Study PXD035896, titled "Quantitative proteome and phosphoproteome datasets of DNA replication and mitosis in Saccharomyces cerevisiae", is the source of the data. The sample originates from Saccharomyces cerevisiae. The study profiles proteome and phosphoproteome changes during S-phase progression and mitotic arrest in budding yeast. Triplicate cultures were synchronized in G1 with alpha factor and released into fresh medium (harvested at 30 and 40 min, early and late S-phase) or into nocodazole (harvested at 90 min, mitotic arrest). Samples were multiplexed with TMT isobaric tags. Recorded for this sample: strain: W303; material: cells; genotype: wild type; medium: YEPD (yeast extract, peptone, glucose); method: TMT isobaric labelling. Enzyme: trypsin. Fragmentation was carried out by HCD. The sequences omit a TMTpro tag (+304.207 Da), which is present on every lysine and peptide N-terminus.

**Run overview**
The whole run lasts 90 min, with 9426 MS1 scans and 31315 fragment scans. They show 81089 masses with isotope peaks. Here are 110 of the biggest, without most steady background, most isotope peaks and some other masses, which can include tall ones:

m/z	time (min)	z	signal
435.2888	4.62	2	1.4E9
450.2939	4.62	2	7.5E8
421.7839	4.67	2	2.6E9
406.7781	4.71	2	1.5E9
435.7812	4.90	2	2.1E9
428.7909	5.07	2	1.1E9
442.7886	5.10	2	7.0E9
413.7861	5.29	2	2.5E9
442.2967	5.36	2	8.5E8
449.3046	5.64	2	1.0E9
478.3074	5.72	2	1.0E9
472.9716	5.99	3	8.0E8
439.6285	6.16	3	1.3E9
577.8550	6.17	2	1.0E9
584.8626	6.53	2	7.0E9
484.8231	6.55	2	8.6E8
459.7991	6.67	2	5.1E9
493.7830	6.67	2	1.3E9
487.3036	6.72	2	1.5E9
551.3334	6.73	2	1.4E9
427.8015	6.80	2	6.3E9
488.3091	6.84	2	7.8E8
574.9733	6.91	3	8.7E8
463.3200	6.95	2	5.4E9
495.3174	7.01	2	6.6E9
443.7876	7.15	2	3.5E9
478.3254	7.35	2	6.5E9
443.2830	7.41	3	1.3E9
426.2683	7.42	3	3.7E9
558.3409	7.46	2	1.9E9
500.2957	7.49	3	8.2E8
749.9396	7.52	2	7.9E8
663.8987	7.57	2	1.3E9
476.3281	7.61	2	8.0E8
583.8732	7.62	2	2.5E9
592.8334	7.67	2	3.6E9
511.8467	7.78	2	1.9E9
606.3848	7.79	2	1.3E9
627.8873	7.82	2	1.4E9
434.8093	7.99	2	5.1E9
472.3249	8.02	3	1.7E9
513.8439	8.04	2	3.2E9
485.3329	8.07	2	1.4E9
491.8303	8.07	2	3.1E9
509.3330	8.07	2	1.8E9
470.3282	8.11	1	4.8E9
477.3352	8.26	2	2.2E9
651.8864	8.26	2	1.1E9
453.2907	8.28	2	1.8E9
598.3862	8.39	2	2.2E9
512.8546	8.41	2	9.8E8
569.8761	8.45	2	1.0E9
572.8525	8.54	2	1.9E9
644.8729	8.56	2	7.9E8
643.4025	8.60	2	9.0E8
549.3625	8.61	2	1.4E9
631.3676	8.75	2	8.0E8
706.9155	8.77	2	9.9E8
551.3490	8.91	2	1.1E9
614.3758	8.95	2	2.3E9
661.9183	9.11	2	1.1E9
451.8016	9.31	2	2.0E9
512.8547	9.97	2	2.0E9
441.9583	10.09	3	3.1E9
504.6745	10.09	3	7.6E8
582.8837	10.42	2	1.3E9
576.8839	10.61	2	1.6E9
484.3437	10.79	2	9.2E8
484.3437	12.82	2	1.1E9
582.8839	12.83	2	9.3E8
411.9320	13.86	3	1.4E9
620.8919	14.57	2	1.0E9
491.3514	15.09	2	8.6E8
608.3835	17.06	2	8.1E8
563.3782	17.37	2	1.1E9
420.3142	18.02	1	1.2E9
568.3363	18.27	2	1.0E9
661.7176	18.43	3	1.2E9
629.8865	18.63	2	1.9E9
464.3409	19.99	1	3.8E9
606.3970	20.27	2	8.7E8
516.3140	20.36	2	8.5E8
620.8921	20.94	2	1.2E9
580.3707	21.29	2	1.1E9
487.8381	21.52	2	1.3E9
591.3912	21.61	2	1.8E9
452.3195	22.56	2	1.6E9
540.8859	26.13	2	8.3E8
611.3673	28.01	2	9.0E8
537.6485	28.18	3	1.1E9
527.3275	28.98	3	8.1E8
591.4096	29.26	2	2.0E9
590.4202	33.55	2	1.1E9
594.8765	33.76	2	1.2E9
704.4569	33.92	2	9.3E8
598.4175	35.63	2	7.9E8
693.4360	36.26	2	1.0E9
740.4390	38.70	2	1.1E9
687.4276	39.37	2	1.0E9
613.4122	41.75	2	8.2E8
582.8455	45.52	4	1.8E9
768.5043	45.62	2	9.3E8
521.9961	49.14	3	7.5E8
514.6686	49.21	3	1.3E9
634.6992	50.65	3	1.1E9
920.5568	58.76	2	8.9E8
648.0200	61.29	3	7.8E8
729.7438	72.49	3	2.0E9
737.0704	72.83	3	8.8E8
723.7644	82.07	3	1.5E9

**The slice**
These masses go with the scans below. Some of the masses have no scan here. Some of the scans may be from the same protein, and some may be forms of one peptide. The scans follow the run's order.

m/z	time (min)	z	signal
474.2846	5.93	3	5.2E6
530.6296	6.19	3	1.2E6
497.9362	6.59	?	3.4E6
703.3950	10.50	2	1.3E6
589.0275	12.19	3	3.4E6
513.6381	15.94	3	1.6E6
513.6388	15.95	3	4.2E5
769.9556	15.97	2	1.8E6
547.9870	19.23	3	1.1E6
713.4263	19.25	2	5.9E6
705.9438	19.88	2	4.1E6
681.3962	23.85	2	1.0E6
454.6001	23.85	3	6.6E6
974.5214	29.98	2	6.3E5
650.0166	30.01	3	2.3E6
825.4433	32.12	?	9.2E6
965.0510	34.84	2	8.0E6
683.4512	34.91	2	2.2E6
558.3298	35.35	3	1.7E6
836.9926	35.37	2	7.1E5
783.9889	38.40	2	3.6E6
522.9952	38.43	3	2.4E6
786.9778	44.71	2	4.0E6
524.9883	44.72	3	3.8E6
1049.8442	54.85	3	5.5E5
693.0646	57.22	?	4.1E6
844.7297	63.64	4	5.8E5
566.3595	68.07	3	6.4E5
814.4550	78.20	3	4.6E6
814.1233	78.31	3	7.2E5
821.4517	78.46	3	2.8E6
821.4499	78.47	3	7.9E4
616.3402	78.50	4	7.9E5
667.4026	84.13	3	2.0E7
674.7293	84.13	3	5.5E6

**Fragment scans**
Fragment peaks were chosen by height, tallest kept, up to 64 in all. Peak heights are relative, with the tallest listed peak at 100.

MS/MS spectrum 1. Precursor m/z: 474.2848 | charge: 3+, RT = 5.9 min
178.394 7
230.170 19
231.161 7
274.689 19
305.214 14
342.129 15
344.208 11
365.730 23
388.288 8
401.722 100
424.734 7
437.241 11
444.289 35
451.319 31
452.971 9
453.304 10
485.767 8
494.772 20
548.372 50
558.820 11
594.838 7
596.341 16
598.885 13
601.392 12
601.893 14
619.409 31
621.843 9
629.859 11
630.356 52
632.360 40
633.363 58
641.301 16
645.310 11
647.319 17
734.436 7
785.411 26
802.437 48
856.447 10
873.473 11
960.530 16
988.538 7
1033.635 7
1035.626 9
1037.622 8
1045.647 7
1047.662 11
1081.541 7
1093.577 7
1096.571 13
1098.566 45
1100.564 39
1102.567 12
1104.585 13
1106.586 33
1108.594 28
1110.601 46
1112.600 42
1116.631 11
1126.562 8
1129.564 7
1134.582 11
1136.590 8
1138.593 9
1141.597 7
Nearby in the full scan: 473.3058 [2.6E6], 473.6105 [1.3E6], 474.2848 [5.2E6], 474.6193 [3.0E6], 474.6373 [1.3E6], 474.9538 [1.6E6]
Annotated peaks:
- b1^2+, 231.16
- y2^2+, 274.69
- cleaved tag, 305.21
- internal PED, 342.13
- b3^2+, 344.21
- b4^2+, 401.72
- b5^2+, 437.24
- y1, 451.32
- b6^2+, 485.77
- y2, 548.37
- y3, 619.41
- y4, 734.44
- b4-NH3, 785.41
- b4, 802.44
- b5-NH3, 856.45
- b5, 873.47
- y6, 960.53
Putative peptide: RPEDAPK - 0.99

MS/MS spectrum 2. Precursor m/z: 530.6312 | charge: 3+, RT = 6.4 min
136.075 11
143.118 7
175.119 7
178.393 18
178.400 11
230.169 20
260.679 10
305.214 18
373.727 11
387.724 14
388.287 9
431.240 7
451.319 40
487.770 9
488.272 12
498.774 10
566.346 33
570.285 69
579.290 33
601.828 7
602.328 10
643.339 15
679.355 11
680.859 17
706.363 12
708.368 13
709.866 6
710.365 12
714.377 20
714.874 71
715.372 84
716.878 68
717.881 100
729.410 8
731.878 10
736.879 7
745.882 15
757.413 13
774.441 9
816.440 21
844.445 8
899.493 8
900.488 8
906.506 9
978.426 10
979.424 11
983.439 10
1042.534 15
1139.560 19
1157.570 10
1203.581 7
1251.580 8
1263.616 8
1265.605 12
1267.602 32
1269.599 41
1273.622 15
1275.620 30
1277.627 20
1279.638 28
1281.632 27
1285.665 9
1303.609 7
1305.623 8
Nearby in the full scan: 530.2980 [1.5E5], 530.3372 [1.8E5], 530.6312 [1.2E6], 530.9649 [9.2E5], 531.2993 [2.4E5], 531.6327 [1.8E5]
Annotated peaks:
- imm. Y, 136.08
- cleaved tag, 305.21
- b4^2+, 387.72
- b5^2+, 431.24
- y1, 451.32
- y2, 566.35
- b7^2+, 570.29
- y3, 729.41
- b4-NH3, 757.41
- b4, 774.44
- y4, 816.44
- b5-NH3, 844.45
- y6, 1042.53
- b7, 1139.56
Putative peptide: RSPESYDK - 0.99

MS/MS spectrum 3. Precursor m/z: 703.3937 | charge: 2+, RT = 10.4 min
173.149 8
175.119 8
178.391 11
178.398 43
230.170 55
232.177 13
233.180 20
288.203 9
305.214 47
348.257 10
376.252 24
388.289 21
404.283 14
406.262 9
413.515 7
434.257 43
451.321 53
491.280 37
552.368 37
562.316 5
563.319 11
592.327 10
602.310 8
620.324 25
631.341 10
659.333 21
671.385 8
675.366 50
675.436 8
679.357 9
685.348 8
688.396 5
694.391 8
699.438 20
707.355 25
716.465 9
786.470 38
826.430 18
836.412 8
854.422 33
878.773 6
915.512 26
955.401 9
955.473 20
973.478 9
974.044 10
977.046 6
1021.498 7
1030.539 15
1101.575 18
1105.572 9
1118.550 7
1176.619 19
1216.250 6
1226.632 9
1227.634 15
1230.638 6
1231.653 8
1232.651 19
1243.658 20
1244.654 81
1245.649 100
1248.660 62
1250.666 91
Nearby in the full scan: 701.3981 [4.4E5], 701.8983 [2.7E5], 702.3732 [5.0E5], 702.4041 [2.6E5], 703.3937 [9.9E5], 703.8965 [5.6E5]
Annotated peaks:
- cleaved tag, 305.21
- a1, 348.26
- b1, 376.25
- y1, 451.32
- b2, 491.28
- y2, 552.37
- a3, 592.33
- b3-H2O, 602.31
- b3, 620.32
- a4, 679.36
- p-H2O^2+, 694.39
- y3, 699.44
- b4, 707.36
- y4, 786.47
- a5, 826.43
- b5-H2O, 836.41
- b5, 854.42
- y5, 915.51
- b6, 955.47
- y6, 1030.54
Putative peptide: ADESFTK - 0.99

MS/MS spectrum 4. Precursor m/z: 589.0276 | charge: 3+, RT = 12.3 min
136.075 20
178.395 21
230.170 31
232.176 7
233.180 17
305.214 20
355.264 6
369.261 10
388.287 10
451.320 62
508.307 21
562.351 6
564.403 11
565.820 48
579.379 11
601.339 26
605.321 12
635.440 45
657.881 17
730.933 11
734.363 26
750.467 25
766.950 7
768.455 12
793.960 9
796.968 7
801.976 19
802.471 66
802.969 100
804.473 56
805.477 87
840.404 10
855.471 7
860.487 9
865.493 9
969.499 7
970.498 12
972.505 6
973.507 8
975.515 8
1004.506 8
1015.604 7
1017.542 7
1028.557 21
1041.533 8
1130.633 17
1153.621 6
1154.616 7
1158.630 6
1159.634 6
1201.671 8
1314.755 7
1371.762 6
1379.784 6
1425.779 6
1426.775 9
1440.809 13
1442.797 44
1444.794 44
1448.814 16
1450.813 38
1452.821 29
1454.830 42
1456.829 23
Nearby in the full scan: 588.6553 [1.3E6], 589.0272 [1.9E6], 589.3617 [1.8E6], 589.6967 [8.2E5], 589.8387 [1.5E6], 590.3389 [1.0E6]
Annotated peaks:
- imm. Y, 136.08
- cleaved tag, 305.21
- b1^2+, 369.26
- y1, 451.32
- b3^2+, 508.31
- y2, 564.40
- b4^2+, 565.82
- b5^2+, 601.34
- y3, 635.44
- b6^2+, 657.88
- y4, 750.47
- y5, 865.49
- b3, 1015.60
- y6, 1028.56
- b4, 1130.63
- b5, 1201.67
- b6, 1314.76
Putative peptide: KYDDAIK - 0.99

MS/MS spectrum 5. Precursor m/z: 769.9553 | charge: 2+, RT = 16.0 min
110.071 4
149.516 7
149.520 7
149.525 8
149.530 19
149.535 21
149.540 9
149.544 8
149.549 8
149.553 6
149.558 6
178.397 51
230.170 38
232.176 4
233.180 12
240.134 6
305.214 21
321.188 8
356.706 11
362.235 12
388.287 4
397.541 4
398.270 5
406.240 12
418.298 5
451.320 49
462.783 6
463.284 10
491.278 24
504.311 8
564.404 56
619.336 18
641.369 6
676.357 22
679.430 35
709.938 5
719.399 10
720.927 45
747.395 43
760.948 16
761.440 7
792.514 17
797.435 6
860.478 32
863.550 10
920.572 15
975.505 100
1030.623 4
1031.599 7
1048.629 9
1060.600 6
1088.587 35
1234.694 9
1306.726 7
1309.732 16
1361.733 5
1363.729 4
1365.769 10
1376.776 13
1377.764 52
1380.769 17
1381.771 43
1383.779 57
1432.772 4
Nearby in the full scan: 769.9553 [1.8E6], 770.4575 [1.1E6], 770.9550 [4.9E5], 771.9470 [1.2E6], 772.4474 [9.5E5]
Annotated peaks:
- cleaved tag, 305.21
- b1, 362.24
- y1, 451.32
- a2, 463.28
- b2, 491.28
- y2, 564.40
- b3, 619.34
- b4, 676.36
- y3, 679.43
- a5, 719.40
- b5, 747.40
- p-H2O^2+, 760.95
- p-NH3^2+, 761.44
- y4, 792.51
- b6, 860.48
- y5, 863.55
- y6, 920.57
- b7, 975.51
- y7-H2O, 1030.62
- y7-NH3, 1031.60
- y7, 1048.63
- a8, 1060.60
- b8, 1088.59
Putative peptide: GEQGAIDIK - 0.99

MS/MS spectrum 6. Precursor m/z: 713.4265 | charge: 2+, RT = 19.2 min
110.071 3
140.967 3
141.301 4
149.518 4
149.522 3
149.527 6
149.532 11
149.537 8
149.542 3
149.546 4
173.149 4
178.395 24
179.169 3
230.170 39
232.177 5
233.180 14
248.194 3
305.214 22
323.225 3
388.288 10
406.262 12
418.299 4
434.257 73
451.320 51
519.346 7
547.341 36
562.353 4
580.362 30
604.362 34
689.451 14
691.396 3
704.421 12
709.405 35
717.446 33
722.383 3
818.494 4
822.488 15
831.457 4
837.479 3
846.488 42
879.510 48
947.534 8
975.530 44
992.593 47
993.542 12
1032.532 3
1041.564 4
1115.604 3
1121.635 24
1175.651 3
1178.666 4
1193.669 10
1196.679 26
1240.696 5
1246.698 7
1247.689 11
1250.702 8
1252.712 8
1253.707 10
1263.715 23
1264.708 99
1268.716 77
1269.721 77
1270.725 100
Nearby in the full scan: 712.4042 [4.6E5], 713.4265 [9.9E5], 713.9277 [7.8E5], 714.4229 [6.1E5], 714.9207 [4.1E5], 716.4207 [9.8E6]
Annotated peaks:
- cleaved tag, 305.21
- a1, 406.26
- b1, 434.26
- y1, 451.32
- a2, 519.35
- b2, 547.34
- y2-H2O, 562.35
- y2, 580.36
- b3, 604.36
- a4, 689.45
- y3-H2O, 691.40
- p-H2O^2+, 704.42
- y3, 709.41
- b4, 717.45
- a5, 818.49
- y4, 822.49
- b5, 846.49
- y5, 879.51
- a6, 947.53
- b6, 975.53
- y6, 992.59
Putative peptide: ELGLEEK - 0.99

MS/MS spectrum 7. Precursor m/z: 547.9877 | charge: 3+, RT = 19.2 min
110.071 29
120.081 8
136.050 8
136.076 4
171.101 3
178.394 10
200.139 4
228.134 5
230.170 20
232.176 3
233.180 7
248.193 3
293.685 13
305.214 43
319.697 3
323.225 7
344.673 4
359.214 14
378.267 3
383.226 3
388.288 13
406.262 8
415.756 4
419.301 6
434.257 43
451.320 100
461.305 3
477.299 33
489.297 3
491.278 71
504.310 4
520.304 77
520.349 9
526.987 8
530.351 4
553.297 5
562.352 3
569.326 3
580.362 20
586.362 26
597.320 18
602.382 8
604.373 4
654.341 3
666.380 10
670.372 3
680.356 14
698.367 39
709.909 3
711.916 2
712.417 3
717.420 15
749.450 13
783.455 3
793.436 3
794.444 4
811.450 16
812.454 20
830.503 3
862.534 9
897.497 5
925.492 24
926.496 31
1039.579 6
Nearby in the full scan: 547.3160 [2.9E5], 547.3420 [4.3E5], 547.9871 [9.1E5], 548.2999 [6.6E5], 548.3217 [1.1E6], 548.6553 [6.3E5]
Annotated peaks: -
Putative peptide: unassigned

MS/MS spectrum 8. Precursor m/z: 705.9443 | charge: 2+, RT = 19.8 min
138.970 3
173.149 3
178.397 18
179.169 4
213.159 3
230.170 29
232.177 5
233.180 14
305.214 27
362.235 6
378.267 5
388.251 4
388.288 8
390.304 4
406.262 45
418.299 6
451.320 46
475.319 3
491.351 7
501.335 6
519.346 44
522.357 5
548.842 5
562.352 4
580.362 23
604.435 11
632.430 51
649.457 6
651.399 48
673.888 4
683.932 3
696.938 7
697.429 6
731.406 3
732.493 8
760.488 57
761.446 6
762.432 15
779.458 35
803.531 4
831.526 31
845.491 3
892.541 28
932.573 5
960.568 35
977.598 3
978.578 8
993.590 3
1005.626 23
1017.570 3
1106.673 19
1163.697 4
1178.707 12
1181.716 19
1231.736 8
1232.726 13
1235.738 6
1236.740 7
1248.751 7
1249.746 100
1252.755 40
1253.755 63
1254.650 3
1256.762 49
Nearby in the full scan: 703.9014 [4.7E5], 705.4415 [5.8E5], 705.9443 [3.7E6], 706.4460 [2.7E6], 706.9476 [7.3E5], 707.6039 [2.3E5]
Annotated peaks:
- cleaved tag, 305.21
- a1, 390.30
- b1, 418.30
- y1, 451.32
- y2, 522.36
- p-H2O^2+, 696.94
- p-NH3^2+, 697.43
- a6, 932.57
- b6, 960.57
- y6, 993.59
Putative peptide: IQETLAK - 0.40

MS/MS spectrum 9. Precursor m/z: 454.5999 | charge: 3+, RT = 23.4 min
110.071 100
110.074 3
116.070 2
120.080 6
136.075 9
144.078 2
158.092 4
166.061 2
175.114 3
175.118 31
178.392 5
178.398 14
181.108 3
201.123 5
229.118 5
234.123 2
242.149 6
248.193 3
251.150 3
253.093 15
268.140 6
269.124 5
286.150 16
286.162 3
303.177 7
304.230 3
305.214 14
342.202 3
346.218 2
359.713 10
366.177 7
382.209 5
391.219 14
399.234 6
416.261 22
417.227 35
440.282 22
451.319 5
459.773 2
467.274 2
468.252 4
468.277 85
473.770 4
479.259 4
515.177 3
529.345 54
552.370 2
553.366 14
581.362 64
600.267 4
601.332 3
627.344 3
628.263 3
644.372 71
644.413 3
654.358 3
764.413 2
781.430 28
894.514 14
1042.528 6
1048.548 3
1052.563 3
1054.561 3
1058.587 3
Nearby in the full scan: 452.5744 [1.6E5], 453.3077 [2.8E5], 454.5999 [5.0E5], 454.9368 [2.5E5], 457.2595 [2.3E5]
Annotated peaks:
- imm. H, 110.07
- imm. Y, 136.08
- y1-NH3, 158.09
- y1, 175.12
- internal DI-CO, 201.12
- internal DI, 229.12
- internal LQ, 242.15
- internal LH, 251.15
- internal HD, 253.09
- y2-NH3, 286.15
- y2, 303.18
- cleaved tag, 305.21
- internal DIL, 342.20
- b3^2+, 359.71
- internal LHD, 366.18
- y6^2+, 391.22
- y3-NH3, 399.23
- y3, 416.26
- b4^2+, 417.23
- a1, 440.28
- b1, 468.28
- b5^2+, 473.77
- internal LHDI, 479.26
- y4, 529.35
- a2, 553.37
- b2, 581.36
- y5-NH3, 627.34
- y5, 644.37
- y6, 781.43
- y7, 894.51
Putative peptide: YLHDILQR - 0.99

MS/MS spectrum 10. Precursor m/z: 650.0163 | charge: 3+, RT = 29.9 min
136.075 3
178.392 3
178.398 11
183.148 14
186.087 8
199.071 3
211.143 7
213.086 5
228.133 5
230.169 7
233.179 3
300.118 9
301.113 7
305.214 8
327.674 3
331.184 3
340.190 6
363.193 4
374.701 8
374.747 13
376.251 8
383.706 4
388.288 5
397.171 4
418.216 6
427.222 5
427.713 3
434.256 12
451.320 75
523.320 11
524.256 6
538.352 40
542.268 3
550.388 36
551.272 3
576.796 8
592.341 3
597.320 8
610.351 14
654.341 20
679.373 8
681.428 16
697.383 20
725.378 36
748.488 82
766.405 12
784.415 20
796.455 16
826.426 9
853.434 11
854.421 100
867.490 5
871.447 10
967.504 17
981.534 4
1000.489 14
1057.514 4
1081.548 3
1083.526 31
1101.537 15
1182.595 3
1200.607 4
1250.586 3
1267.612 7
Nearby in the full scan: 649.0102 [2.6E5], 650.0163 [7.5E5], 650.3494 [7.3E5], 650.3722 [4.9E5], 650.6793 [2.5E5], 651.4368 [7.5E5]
Annotated peaks:
- imm. Y, 136.08
- internal NA, 186.09
- internal IN, 228.13
- internal NAD, 301.11
- cleaved tag, 305.21
- b1, 434.26
- y1, 451.32
- y2, 550.39
- b2, 597.32
- b3, 654.34
- y3, 681.43
- b4, 725.38
- y4, 796.46
- a5, 826.43
- b5, 854.42
- y5, 867.49
- b6, 967.50
- y6, 981.53
- b7, 1081.55
- b9-NH3, 1250.59
- b9, 1267.61
Putative peptide: EYGAEINADMVK - 0.99
Apparently also in the isolation window: AFSSSSETVPLSK, 3+, precursor 650.03. Ions: b2 523.32, y2 538.35, b3 610.35, b4 697.38, y4 748.49, b5 784.42, b6 871.45, b7 1000.49, b8 1101.54, b9 1200.61

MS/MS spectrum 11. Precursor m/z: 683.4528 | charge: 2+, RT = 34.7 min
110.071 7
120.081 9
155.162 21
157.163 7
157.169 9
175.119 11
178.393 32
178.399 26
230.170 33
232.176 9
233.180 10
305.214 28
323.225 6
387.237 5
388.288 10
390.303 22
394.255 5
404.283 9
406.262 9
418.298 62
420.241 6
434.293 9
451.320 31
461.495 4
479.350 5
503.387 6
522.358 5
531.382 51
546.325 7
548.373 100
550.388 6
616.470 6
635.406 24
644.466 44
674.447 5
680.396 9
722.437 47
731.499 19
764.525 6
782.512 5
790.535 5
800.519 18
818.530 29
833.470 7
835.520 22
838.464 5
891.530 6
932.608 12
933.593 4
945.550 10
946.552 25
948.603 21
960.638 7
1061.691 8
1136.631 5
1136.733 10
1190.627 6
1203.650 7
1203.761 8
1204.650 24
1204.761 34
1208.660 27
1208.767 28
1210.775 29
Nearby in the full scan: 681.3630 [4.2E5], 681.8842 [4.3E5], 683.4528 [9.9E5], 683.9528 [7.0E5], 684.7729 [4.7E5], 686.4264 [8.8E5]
Annotated peaks:
- cleaved tag, 305.21
- a1, 390.30
- b1, 418.30
- y1-NH3, 434.29
- y1, 451.32
- a2, 503.39
- b2, 531.38
- y2, 548.37
- a3, 616.47
- y3, 635.41
- b3, 644.47
- p-H2O^2+, 674.45
- y4, 722.44
- b4, 731.50
- a5, 790.54
- b5-H2O, 800.52
- b5, 818.53
- y5, 835.52
- y6, 948.60
Putative peptide: LLLSSPK - 0.99

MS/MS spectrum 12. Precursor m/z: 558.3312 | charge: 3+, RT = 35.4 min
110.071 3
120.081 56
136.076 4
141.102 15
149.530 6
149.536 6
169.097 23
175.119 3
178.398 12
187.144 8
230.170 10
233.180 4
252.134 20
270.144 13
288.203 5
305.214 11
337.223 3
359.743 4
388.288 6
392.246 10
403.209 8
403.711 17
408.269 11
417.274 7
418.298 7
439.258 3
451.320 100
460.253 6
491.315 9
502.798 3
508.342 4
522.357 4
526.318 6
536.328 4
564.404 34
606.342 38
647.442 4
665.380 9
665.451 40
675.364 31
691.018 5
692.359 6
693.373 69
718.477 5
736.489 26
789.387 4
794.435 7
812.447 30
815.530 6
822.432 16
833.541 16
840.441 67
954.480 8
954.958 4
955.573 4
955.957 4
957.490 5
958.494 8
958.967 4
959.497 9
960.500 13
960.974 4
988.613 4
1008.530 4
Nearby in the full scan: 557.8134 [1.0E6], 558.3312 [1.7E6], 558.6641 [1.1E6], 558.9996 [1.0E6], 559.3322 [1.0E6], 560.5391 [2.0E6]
Annotated peaks:
- imm. F, 120.08
- internal PA-CO, 141.10
- internal PA, 169.10
- internal PAT-H2O, 252.13
- internal PAT, 270.14
- cleaved tag, 305.21
- y4-H2O^2+, 359.74
- b1, 392.25
- y5-H2O^2+, 408.27
- y5^2+, 417.27
- y1, 451.32
- b2, 491.32
- y2, 564.40
- b3, 606.34
- y3-H2O, 647.44
- a4, 665.38
- y3, 665.45
- b4-H2O, 675.36
- b4, 693.37
- y4-H2O, 718.48
- y4, 736.49
- a5, 812.45
- y5-H2O, 815.53
- b5-H2O, 822.43
- y5, 833.54
- b5, 840.44
- b7, 1008.53
Putative peptide: SVDSFPATLK - 0.99

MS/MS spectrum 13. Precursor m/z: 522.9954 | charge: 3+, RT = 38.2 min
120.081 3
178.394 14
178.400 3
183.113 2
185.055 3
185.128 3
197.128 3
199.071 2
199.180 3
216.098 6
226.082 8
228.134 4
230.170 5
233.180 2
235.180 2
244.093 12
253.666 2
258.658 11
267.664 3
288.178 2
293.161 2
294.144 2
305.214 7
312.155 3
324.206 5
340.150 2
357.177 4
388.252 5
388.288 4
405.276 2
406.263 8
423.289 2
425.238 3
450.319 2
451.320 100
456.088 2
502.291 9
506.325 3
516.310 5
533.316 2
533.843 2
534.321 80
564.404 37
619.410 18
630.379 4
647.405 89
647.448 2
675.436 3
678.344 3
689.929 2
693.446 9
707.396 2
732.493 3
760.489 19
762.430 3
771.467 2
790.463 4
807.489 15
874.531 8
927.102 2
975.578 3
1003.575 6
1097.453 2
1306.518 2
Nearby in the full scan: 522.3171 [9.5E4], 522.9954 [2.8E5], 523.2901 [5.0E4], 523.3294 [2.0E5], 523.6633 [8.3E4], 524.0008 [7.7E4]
Annotated peaks:
- internal NE-CO, 216.10
- internal NE-H2O, 226.08
- internal LN, 228.13
- internal NE, 244.09
- cleaved tag, 305.21
- internal LNE, 357.18
- b1, 406.26
- y1, 451.32
- a2, 506.33
- b2-H2O, 516.31
- b2, 534.32
- y2, 564.40
- a3, 619.41
- b3-NH3, 630.38
- b3, 647.41
- y3-H2O, 675.44
- y3, 693.45
- a4, 732.49
- b4, 760.49
- y4-NH3, 790.46
- y4, 807.49
- b5, 874.53
- a6, 975.58
- b6, 1003.58
Putative peptide: TQLLNEIK - 0.99

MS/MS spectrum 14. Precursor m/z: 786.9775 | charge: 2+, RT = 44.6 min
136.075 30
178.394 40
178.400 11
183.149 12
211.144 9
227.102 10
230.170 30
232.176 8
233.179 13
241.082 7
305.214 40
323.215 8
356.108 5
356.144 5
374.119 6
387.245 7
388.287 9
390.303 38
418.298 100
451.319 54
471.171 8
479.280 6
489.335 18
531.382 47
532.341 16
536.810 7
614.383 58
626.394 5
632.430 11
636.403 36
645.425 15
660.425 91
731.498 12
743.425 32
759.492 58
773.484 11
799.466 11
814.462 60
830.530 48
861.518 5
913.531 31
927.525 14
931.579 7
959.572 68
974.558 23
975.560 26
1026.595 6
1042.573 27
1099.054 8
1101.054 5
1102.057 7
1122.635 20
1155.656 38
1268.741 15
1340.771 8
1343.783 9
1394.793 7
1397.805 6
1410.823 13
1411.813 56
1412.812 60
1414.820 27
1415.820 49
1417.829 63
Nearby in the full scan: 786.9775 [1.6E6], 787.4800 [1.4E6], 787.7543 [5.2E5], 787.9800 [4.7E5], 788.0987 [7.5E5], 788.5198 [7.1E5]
Annotated peaks:
- imm. Y, 136.08
- cleaved tag, 305.21
- a1, 390.30
- b1, 418.30
- y1, 451.32
- b2, 531.38
- y2, 614.38
- a3, 632.43
- b3, 660.43
- a4, 731.50
- y3, 743.43
- b4, 759.49
- y4, 814.46
- b5, 830.53
- y5, 913.53
- a6, 931.58
- b6, 959.57
- y6, 1042.57
- b7, 1122.64
- y7, 1155.66
Putative peptide: LLEVAEYK - 0.99

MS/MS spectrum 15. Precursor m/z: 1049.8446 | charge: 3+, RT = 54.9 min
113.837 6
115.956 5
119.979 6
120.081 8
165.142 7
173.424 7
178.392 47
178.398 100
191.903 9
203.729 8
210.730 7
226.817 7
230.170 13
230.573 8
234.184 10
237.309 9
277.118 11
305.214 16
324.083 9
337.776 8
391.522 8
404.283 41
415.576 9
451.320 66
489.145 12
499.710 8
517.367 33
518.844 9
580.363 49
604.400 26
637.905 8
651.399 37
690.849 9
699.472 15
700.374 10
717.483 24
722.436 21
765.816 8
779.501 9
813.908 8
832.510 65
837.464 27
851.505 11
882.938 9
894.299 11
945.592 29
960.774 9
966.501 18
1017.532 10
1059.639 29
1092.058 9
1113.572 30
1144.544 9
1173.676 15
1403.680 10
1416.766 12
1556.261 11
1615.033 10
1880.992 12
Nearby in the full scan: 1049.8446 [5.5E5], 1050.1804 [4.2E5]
Annotated peaks:
- imm. F, 120.08
- internal EF, 277.12
- cleaved tag, 305.21
- b1, 404.28
- y1, 451.32
- internal EEDD, 489.15
- b2, 517.37
- y2, 580.36
- b3, 604.40
- y3, 651.40
- b4-H2O, 699.47
- b4, 717.48
- y4, 722.44
- b5, 832.51
- y5, 837.46
- b6, 945.59
- y6, 966.50
- b7, 1059.64
- y7, 1113.57
- b8, 1173.68
- b10, 1416.77
Putative peptide: VISLDLNNNEEDDEEFEDAAEK picked at isotope +1 - 0.99

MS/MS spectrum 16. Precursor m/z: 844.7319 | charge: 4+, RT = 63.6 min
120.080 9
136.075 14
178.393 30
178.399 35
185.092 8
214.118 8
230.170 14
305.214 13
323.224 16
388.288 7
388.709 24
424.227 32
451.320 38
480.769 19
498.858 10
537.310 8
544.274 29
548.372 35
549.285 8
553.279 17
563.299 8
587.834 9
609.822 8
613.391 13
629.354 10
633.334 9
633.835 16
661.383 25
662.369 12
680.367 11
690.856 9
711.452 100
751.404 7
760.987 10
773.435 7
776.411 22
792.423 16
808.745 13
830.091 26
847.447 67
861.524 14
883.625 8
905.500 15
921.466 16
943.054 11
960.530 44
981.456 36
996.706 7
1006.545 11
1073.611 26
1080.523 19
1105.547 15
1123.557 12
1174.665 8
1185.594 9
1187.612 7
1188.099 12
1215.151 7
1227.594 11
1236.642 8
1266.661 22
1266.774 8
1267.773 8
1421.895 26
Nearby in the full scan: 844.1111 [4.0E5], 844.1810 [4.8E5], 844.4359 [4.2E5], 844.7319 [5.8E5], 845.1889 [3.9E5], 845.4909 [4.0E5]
Annotated peaks:
- imm. Y, 136.08
- cleaved tag, 305.21
- y1, 451.32
- y3^2+, 498.86
- b2, 549.29
- y5^2+, 613.39
- b3, 662.37
- y7^2+, 711.45
- y8^2+, 760.99
- b4, 776.41
- b5, 847.45
- y10^2+, 861.52
- y2, 883.63
- y11^2+, 943.05
- b6, 960.53
- y3, 996.71
- b7, 1073.61
- b8, 1174.67
- y7, 1421.90
Putative peptide: DELNALLTTSEYSNVPVNDIKK - 0.90

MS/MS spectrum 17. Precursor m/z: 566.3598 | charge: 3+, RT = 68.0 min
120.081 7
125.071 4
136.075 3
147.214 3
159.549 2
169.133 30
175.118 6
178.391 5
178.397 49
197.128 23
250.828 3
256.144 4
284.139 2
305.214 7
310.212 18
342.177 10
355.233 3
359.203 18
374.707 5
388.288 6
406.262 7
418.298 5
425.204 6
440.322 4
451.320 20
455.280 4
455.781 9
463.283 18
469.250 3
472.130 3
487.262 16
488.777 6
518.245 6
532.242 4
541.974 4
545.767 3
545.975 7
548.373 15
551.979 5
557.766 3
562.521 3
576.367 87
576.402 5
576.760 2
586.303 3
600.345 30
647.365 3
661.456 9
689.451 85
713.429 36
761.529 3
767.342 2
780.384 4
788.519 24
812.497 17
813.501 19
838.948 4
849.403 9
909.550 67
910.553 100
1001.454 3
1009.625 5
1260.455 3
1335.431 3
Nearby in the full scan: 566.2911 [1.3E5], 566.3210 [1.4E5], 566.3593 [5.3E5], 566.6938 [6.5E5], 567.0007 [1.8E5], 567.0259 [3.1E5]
Annotated peaks:
- internal VP-CO, 169.13
- y1, 175.12
- internal VP, 197.13
- cleaved tag, 305.21
- internal IVP, 310.21
- y3-NH3, 342.18
- internal LLQ, 355.23
- y3, 359.20
- b1, 406.26
- y8^2+, 455.28
- b2, 463.28
- y4-H2O, 469.25
- y4, 487.26
- a3, 548.37
- b3, 576.37
- y5, 600.35
- a4, 661.46
- b4, 689.45
- y6, 713.43
- b5, 788.52
- y7, 812.50
- y8, 909.55
Putative peptide: TGLIVPVLLQPSR - 0.99

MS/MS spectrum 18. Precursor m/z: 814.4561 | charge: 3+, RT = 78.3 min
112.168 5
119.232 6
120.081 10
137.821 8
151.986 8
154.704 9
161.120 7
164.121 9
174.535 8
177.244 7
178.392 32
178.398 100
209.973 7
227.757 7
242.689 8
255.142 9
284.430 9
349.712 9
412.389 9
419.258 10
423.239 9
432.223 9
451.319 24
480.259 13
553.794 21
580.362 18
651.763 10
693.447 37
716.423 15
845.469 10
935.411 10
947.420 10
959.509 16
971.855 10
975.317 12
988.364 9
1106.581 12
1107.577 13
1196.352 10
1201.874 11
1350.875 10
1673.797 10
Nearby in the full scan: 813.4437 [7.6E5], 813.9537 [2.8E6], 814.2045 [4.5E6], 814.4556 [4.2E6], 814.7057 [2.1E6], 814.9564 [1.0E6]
Annotated peaks:
- imm. F, 120.08
- b1, 419.26
- y1, 451.32
- y2, 580.36
- y3, 693.45
- b4, 716.42
- b5, 845.47
- b6, 959.51
- b7, 1106.58
- b7 isotope, 1107.58
Putative peptide: NPTVENFIEATNLLEK picked at isotope +1 - 0.95

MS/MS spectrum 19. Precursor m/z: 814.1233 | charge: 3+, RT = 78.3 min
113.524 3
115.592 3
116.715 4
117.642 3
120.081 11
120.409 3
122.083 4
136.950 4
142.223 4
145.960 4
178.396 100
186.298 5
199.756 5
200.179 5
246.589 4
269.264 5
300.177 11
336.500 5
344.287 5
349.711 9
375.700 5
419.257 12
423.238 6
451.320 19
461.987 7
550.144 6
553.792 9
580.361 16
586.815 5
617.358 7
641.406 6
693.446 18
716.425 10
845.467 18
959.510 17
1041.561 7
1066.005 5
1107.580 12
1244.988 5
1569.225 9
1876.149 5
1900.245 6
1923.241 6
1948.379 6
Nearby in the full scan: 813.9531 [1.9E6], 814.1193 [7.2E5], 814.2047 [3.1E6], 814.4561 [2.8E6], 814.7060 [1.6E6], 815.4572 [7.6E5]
Annotated peaks:
- imm. F, 120.08
- b1, 419.26
- y1, 451.32
- y2, 580.36
- b3, 617.36
- y3, 693.45
- b4, 716.43
- b5, 845.47
- b6, 959.51
Putative peptide: NPTVENFIEATNLLEK - 0.99

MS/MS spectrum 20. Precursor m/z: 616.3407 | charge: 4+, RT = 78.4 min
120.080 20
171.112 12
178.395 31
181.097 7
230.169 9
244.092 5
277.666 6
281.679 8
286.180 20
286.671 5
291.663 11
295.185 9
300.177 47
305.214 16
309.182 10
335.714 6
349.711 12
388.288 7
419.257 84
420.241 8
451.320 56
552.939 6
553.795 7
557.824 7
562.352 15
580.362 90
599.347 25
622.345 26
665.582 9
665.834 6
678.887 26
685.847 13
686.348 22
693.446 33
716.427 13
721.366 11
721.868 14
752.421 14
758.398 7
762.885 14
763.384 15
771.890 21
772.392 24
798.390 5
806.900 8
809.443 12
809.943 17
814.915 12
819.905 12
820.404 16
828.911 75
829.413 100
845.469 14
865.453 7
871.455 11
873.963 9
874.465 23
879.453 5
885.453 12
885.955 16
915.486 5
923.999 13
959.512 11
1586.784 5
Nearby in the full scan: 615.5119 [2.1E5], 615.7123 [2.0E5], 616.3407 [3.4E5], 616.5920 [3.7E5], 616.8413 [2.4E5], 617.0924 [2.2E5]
Relative to scan 19, this peptide measures about 21.99 Da heavier. Shared peaks include that scan's b1, b4, b5, b6, y1, y2 and y3.
Annotated peaks:
- imm. F, 120.08
- y2-H2O^2+, 281.68
- cleaved tag, 305.21
- b1, 419.26
- y1, 451.32
- y2-H2O, 562.35
- y2, 580.36
- b3-H2O, 599.35
- y8^2+, 622.35
- y9^2+, 678.89
- y3, 693.45
- b4, 716.43
- y10^2+, 752.42
- y11^2+, 809.44
- y11^2+ isotope, 809.94
- b5, 845.47
- y12-NH3^2+, 865.45
- y12^2+, 873.96
- b6, 959.51
Putative peptide: NPTVENFIEATNLLEK + a sodium ion in place of a proton (+21.982 Da) (site open) - 0.90

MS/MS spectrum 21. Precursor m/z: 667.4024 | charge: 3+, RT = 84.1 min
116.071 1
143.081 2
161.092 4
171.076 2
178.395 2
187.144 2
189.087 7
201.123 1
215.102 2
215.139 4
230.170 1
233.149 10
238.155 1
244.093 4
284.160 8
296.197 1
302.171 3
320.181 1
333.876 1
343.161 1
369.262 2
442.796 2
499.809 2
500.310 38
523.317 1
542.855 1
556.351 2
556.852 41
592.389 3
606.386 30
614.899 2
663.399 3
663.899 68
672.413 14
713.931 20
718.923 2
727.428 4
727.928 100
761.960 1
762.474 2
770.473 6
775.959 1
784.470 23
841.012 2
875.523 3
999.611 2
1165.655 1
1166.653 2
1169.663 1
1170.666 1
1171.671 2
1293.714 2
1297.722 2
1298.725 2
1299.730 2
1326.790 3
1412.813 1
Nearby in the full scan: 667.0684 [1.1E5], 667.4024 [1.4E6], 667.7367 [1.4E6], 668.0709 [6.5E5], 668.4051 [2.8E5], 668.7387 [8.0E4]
Annotated peaks:
- internal ST-CO, 161.09
- internal ST-H2O, 171.08
- internal ST, 189.09
- internal LS, 201.12
- internal VD, 215.10
- y2-H2O, 215.14
- y2, 233.15
- internal DQ, 244.09
- y3-H2O, 302.17
- y3, 320.18
- internal VDQ, 343.16
- b1^2+, 369.26
- b2^2+, 442.80
- b3^2+, 500.31
- b4^2+, 556.85
- b5^2+, 606.39
- b6^2+, 663.90
- b7-H2O^2+, 718.92
- b7^2+, 727.93
- b8-NH3^2+, 775.96
- b8^2+, 784.47
- b9^2+, 841.01
- b10-H2O^2+, 875.52
- b3, 999.61
- b6, 1326.79
Putative peptide: KFDIVDQLLSTL - 0.99

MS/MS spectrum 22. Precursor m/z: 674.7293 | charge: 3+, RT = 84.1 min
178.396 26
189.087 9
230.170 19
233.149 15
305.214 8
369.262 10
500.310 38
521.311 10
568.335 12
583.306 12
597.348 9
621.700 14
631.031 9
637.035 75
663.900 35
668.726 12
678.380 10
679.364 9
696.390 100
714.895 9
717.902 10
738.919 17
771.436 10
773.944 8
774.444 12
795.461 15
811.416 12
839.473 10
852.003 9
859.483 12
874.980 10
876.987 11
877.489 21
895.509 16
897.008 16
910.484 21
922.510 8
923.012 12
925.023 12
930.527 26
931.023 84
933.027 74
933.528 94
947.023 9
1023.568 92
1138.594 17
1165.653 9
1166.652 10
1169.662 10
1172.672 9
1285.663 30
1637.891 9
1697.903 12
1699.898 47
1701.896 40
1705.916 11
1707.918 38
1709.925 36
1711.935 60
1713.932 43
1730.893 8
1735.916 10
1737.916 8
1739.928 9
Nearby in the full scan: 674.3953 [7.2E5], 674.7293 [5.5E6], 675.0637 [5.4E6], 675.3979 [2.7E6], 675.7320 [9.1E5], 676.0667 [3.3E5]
Annotated peaks: -
Putative peptide: none found

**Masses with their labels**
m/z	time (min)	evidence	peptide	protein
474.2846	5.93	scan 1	RPEDAPK	RSM24
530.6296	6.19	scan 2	RSPESYDK	TOM70
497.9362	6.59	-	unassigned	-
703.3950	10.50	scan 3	ADESFTK	TOM70
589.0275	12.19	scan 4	KYDDAIK	TOM70
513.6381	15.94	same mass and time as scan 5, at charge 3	GEQGAIDIK	RSM24
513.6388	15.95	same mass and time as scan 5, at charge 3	GEQGAIDIK	RSM24
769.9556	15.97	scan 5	GEQGAIDIK	RSM24
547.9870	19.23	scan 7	unassigned	-
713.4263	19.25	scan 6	ELGLEEK	RSM24
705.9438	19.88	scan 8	IQETLAK (only a guess)	TOM70, if the peptide is right
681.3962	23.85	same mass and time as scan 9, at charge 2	YLHDILQR	RSM24
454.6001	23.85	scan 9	YLHDILQR	RSM24
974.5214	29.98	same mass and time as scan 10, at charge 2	EYGAEINADMVK	KRI1
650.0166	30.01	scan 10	EYGAEINADMVK	KRI1
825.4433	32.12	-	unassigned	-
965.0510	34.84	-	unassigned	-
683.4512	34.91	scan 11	LLLSSPK	SRP1
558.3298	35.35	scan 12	SVDSFPATLK	SST2
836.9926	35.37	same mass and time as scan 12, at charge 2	SVDSFPATLK	SST2
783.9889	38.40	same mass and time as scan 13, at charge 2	TQLLNEIK	KRI1
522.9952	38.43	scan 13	TQLLNEIK	KRI1
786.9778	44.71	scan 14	LLEVAEYK	SRP1
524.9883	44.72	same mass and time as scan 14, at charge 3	LLEVAEYK	SRP1
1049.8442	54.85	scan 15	VISLDLNNNEEDDEEFEDAAEK picked at isotope +1	KRI1
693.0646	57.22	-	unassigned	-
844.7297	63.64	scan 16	DELNALLTTSEYSNVPVNDIKK	RSM24
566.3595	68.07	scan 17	TGLIVPVLLQPSR	SST2
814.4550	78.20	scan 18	NPTVENFIEATNLLEK picked at isotope +1	TOM70
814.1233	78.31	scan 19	NPTVENFIEATNLLEK	TOM70
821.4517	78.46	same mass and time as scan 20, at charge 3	NPTVENFIEATNLLEK + a sodium ion in place of a proton (+21.982 Da) (site open)	TOM70
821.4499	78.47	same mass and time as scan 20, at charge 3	NPTVENFIEATNLLEK plus a sodium ion in place of a proton (+21.982 Da), site not determined	TOM70
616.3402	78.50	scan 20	NPTVENFIEATNLLEK with a sodium ion in place of a proton (+21.982 Da); the site is not settled	TOM70
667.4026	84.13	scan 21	KFDIVDQLLSTL	RSM24
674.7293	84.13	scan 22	unassigned	-

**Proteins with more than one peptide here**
- Scans 1, 5, 6, 9, 16 and 21: 6 peptides of Small ribosomal subunit protein mS35 (RSM24, Q03976). These scans cover residues 85-106, 111-119, 208-214, 250-257, 300-306 and 308-319 of its 319 residues.
- Scans 2, 3, 4, 18, 19 and 20: 4 peptides of Mitochondrial import receptor subunit TOM70 (TOM70, P07213). These scans cover residues 114-120, 293-307 and 518-533 of its 617 residues. Scan 8 may belong here too.
- Scans 10, 13 and 15: 3 peptides of Protein KRI1 (KRI1, P42846). These scans cover residues 166-173, 235-256 and 334-345 of its 591 residues.
- Scans 11 and 14: 2 peptides of Importin subunit alpha (SRP1, Q02821). These scans cover residues 348-354 and 391-398 of its 542 residues.
- Scans 12 and 17: 2 peptides of GTPase-activating protein (SST2, A7A1X1). These scans cover residues 328-340 and 642-651 of its 698 residues.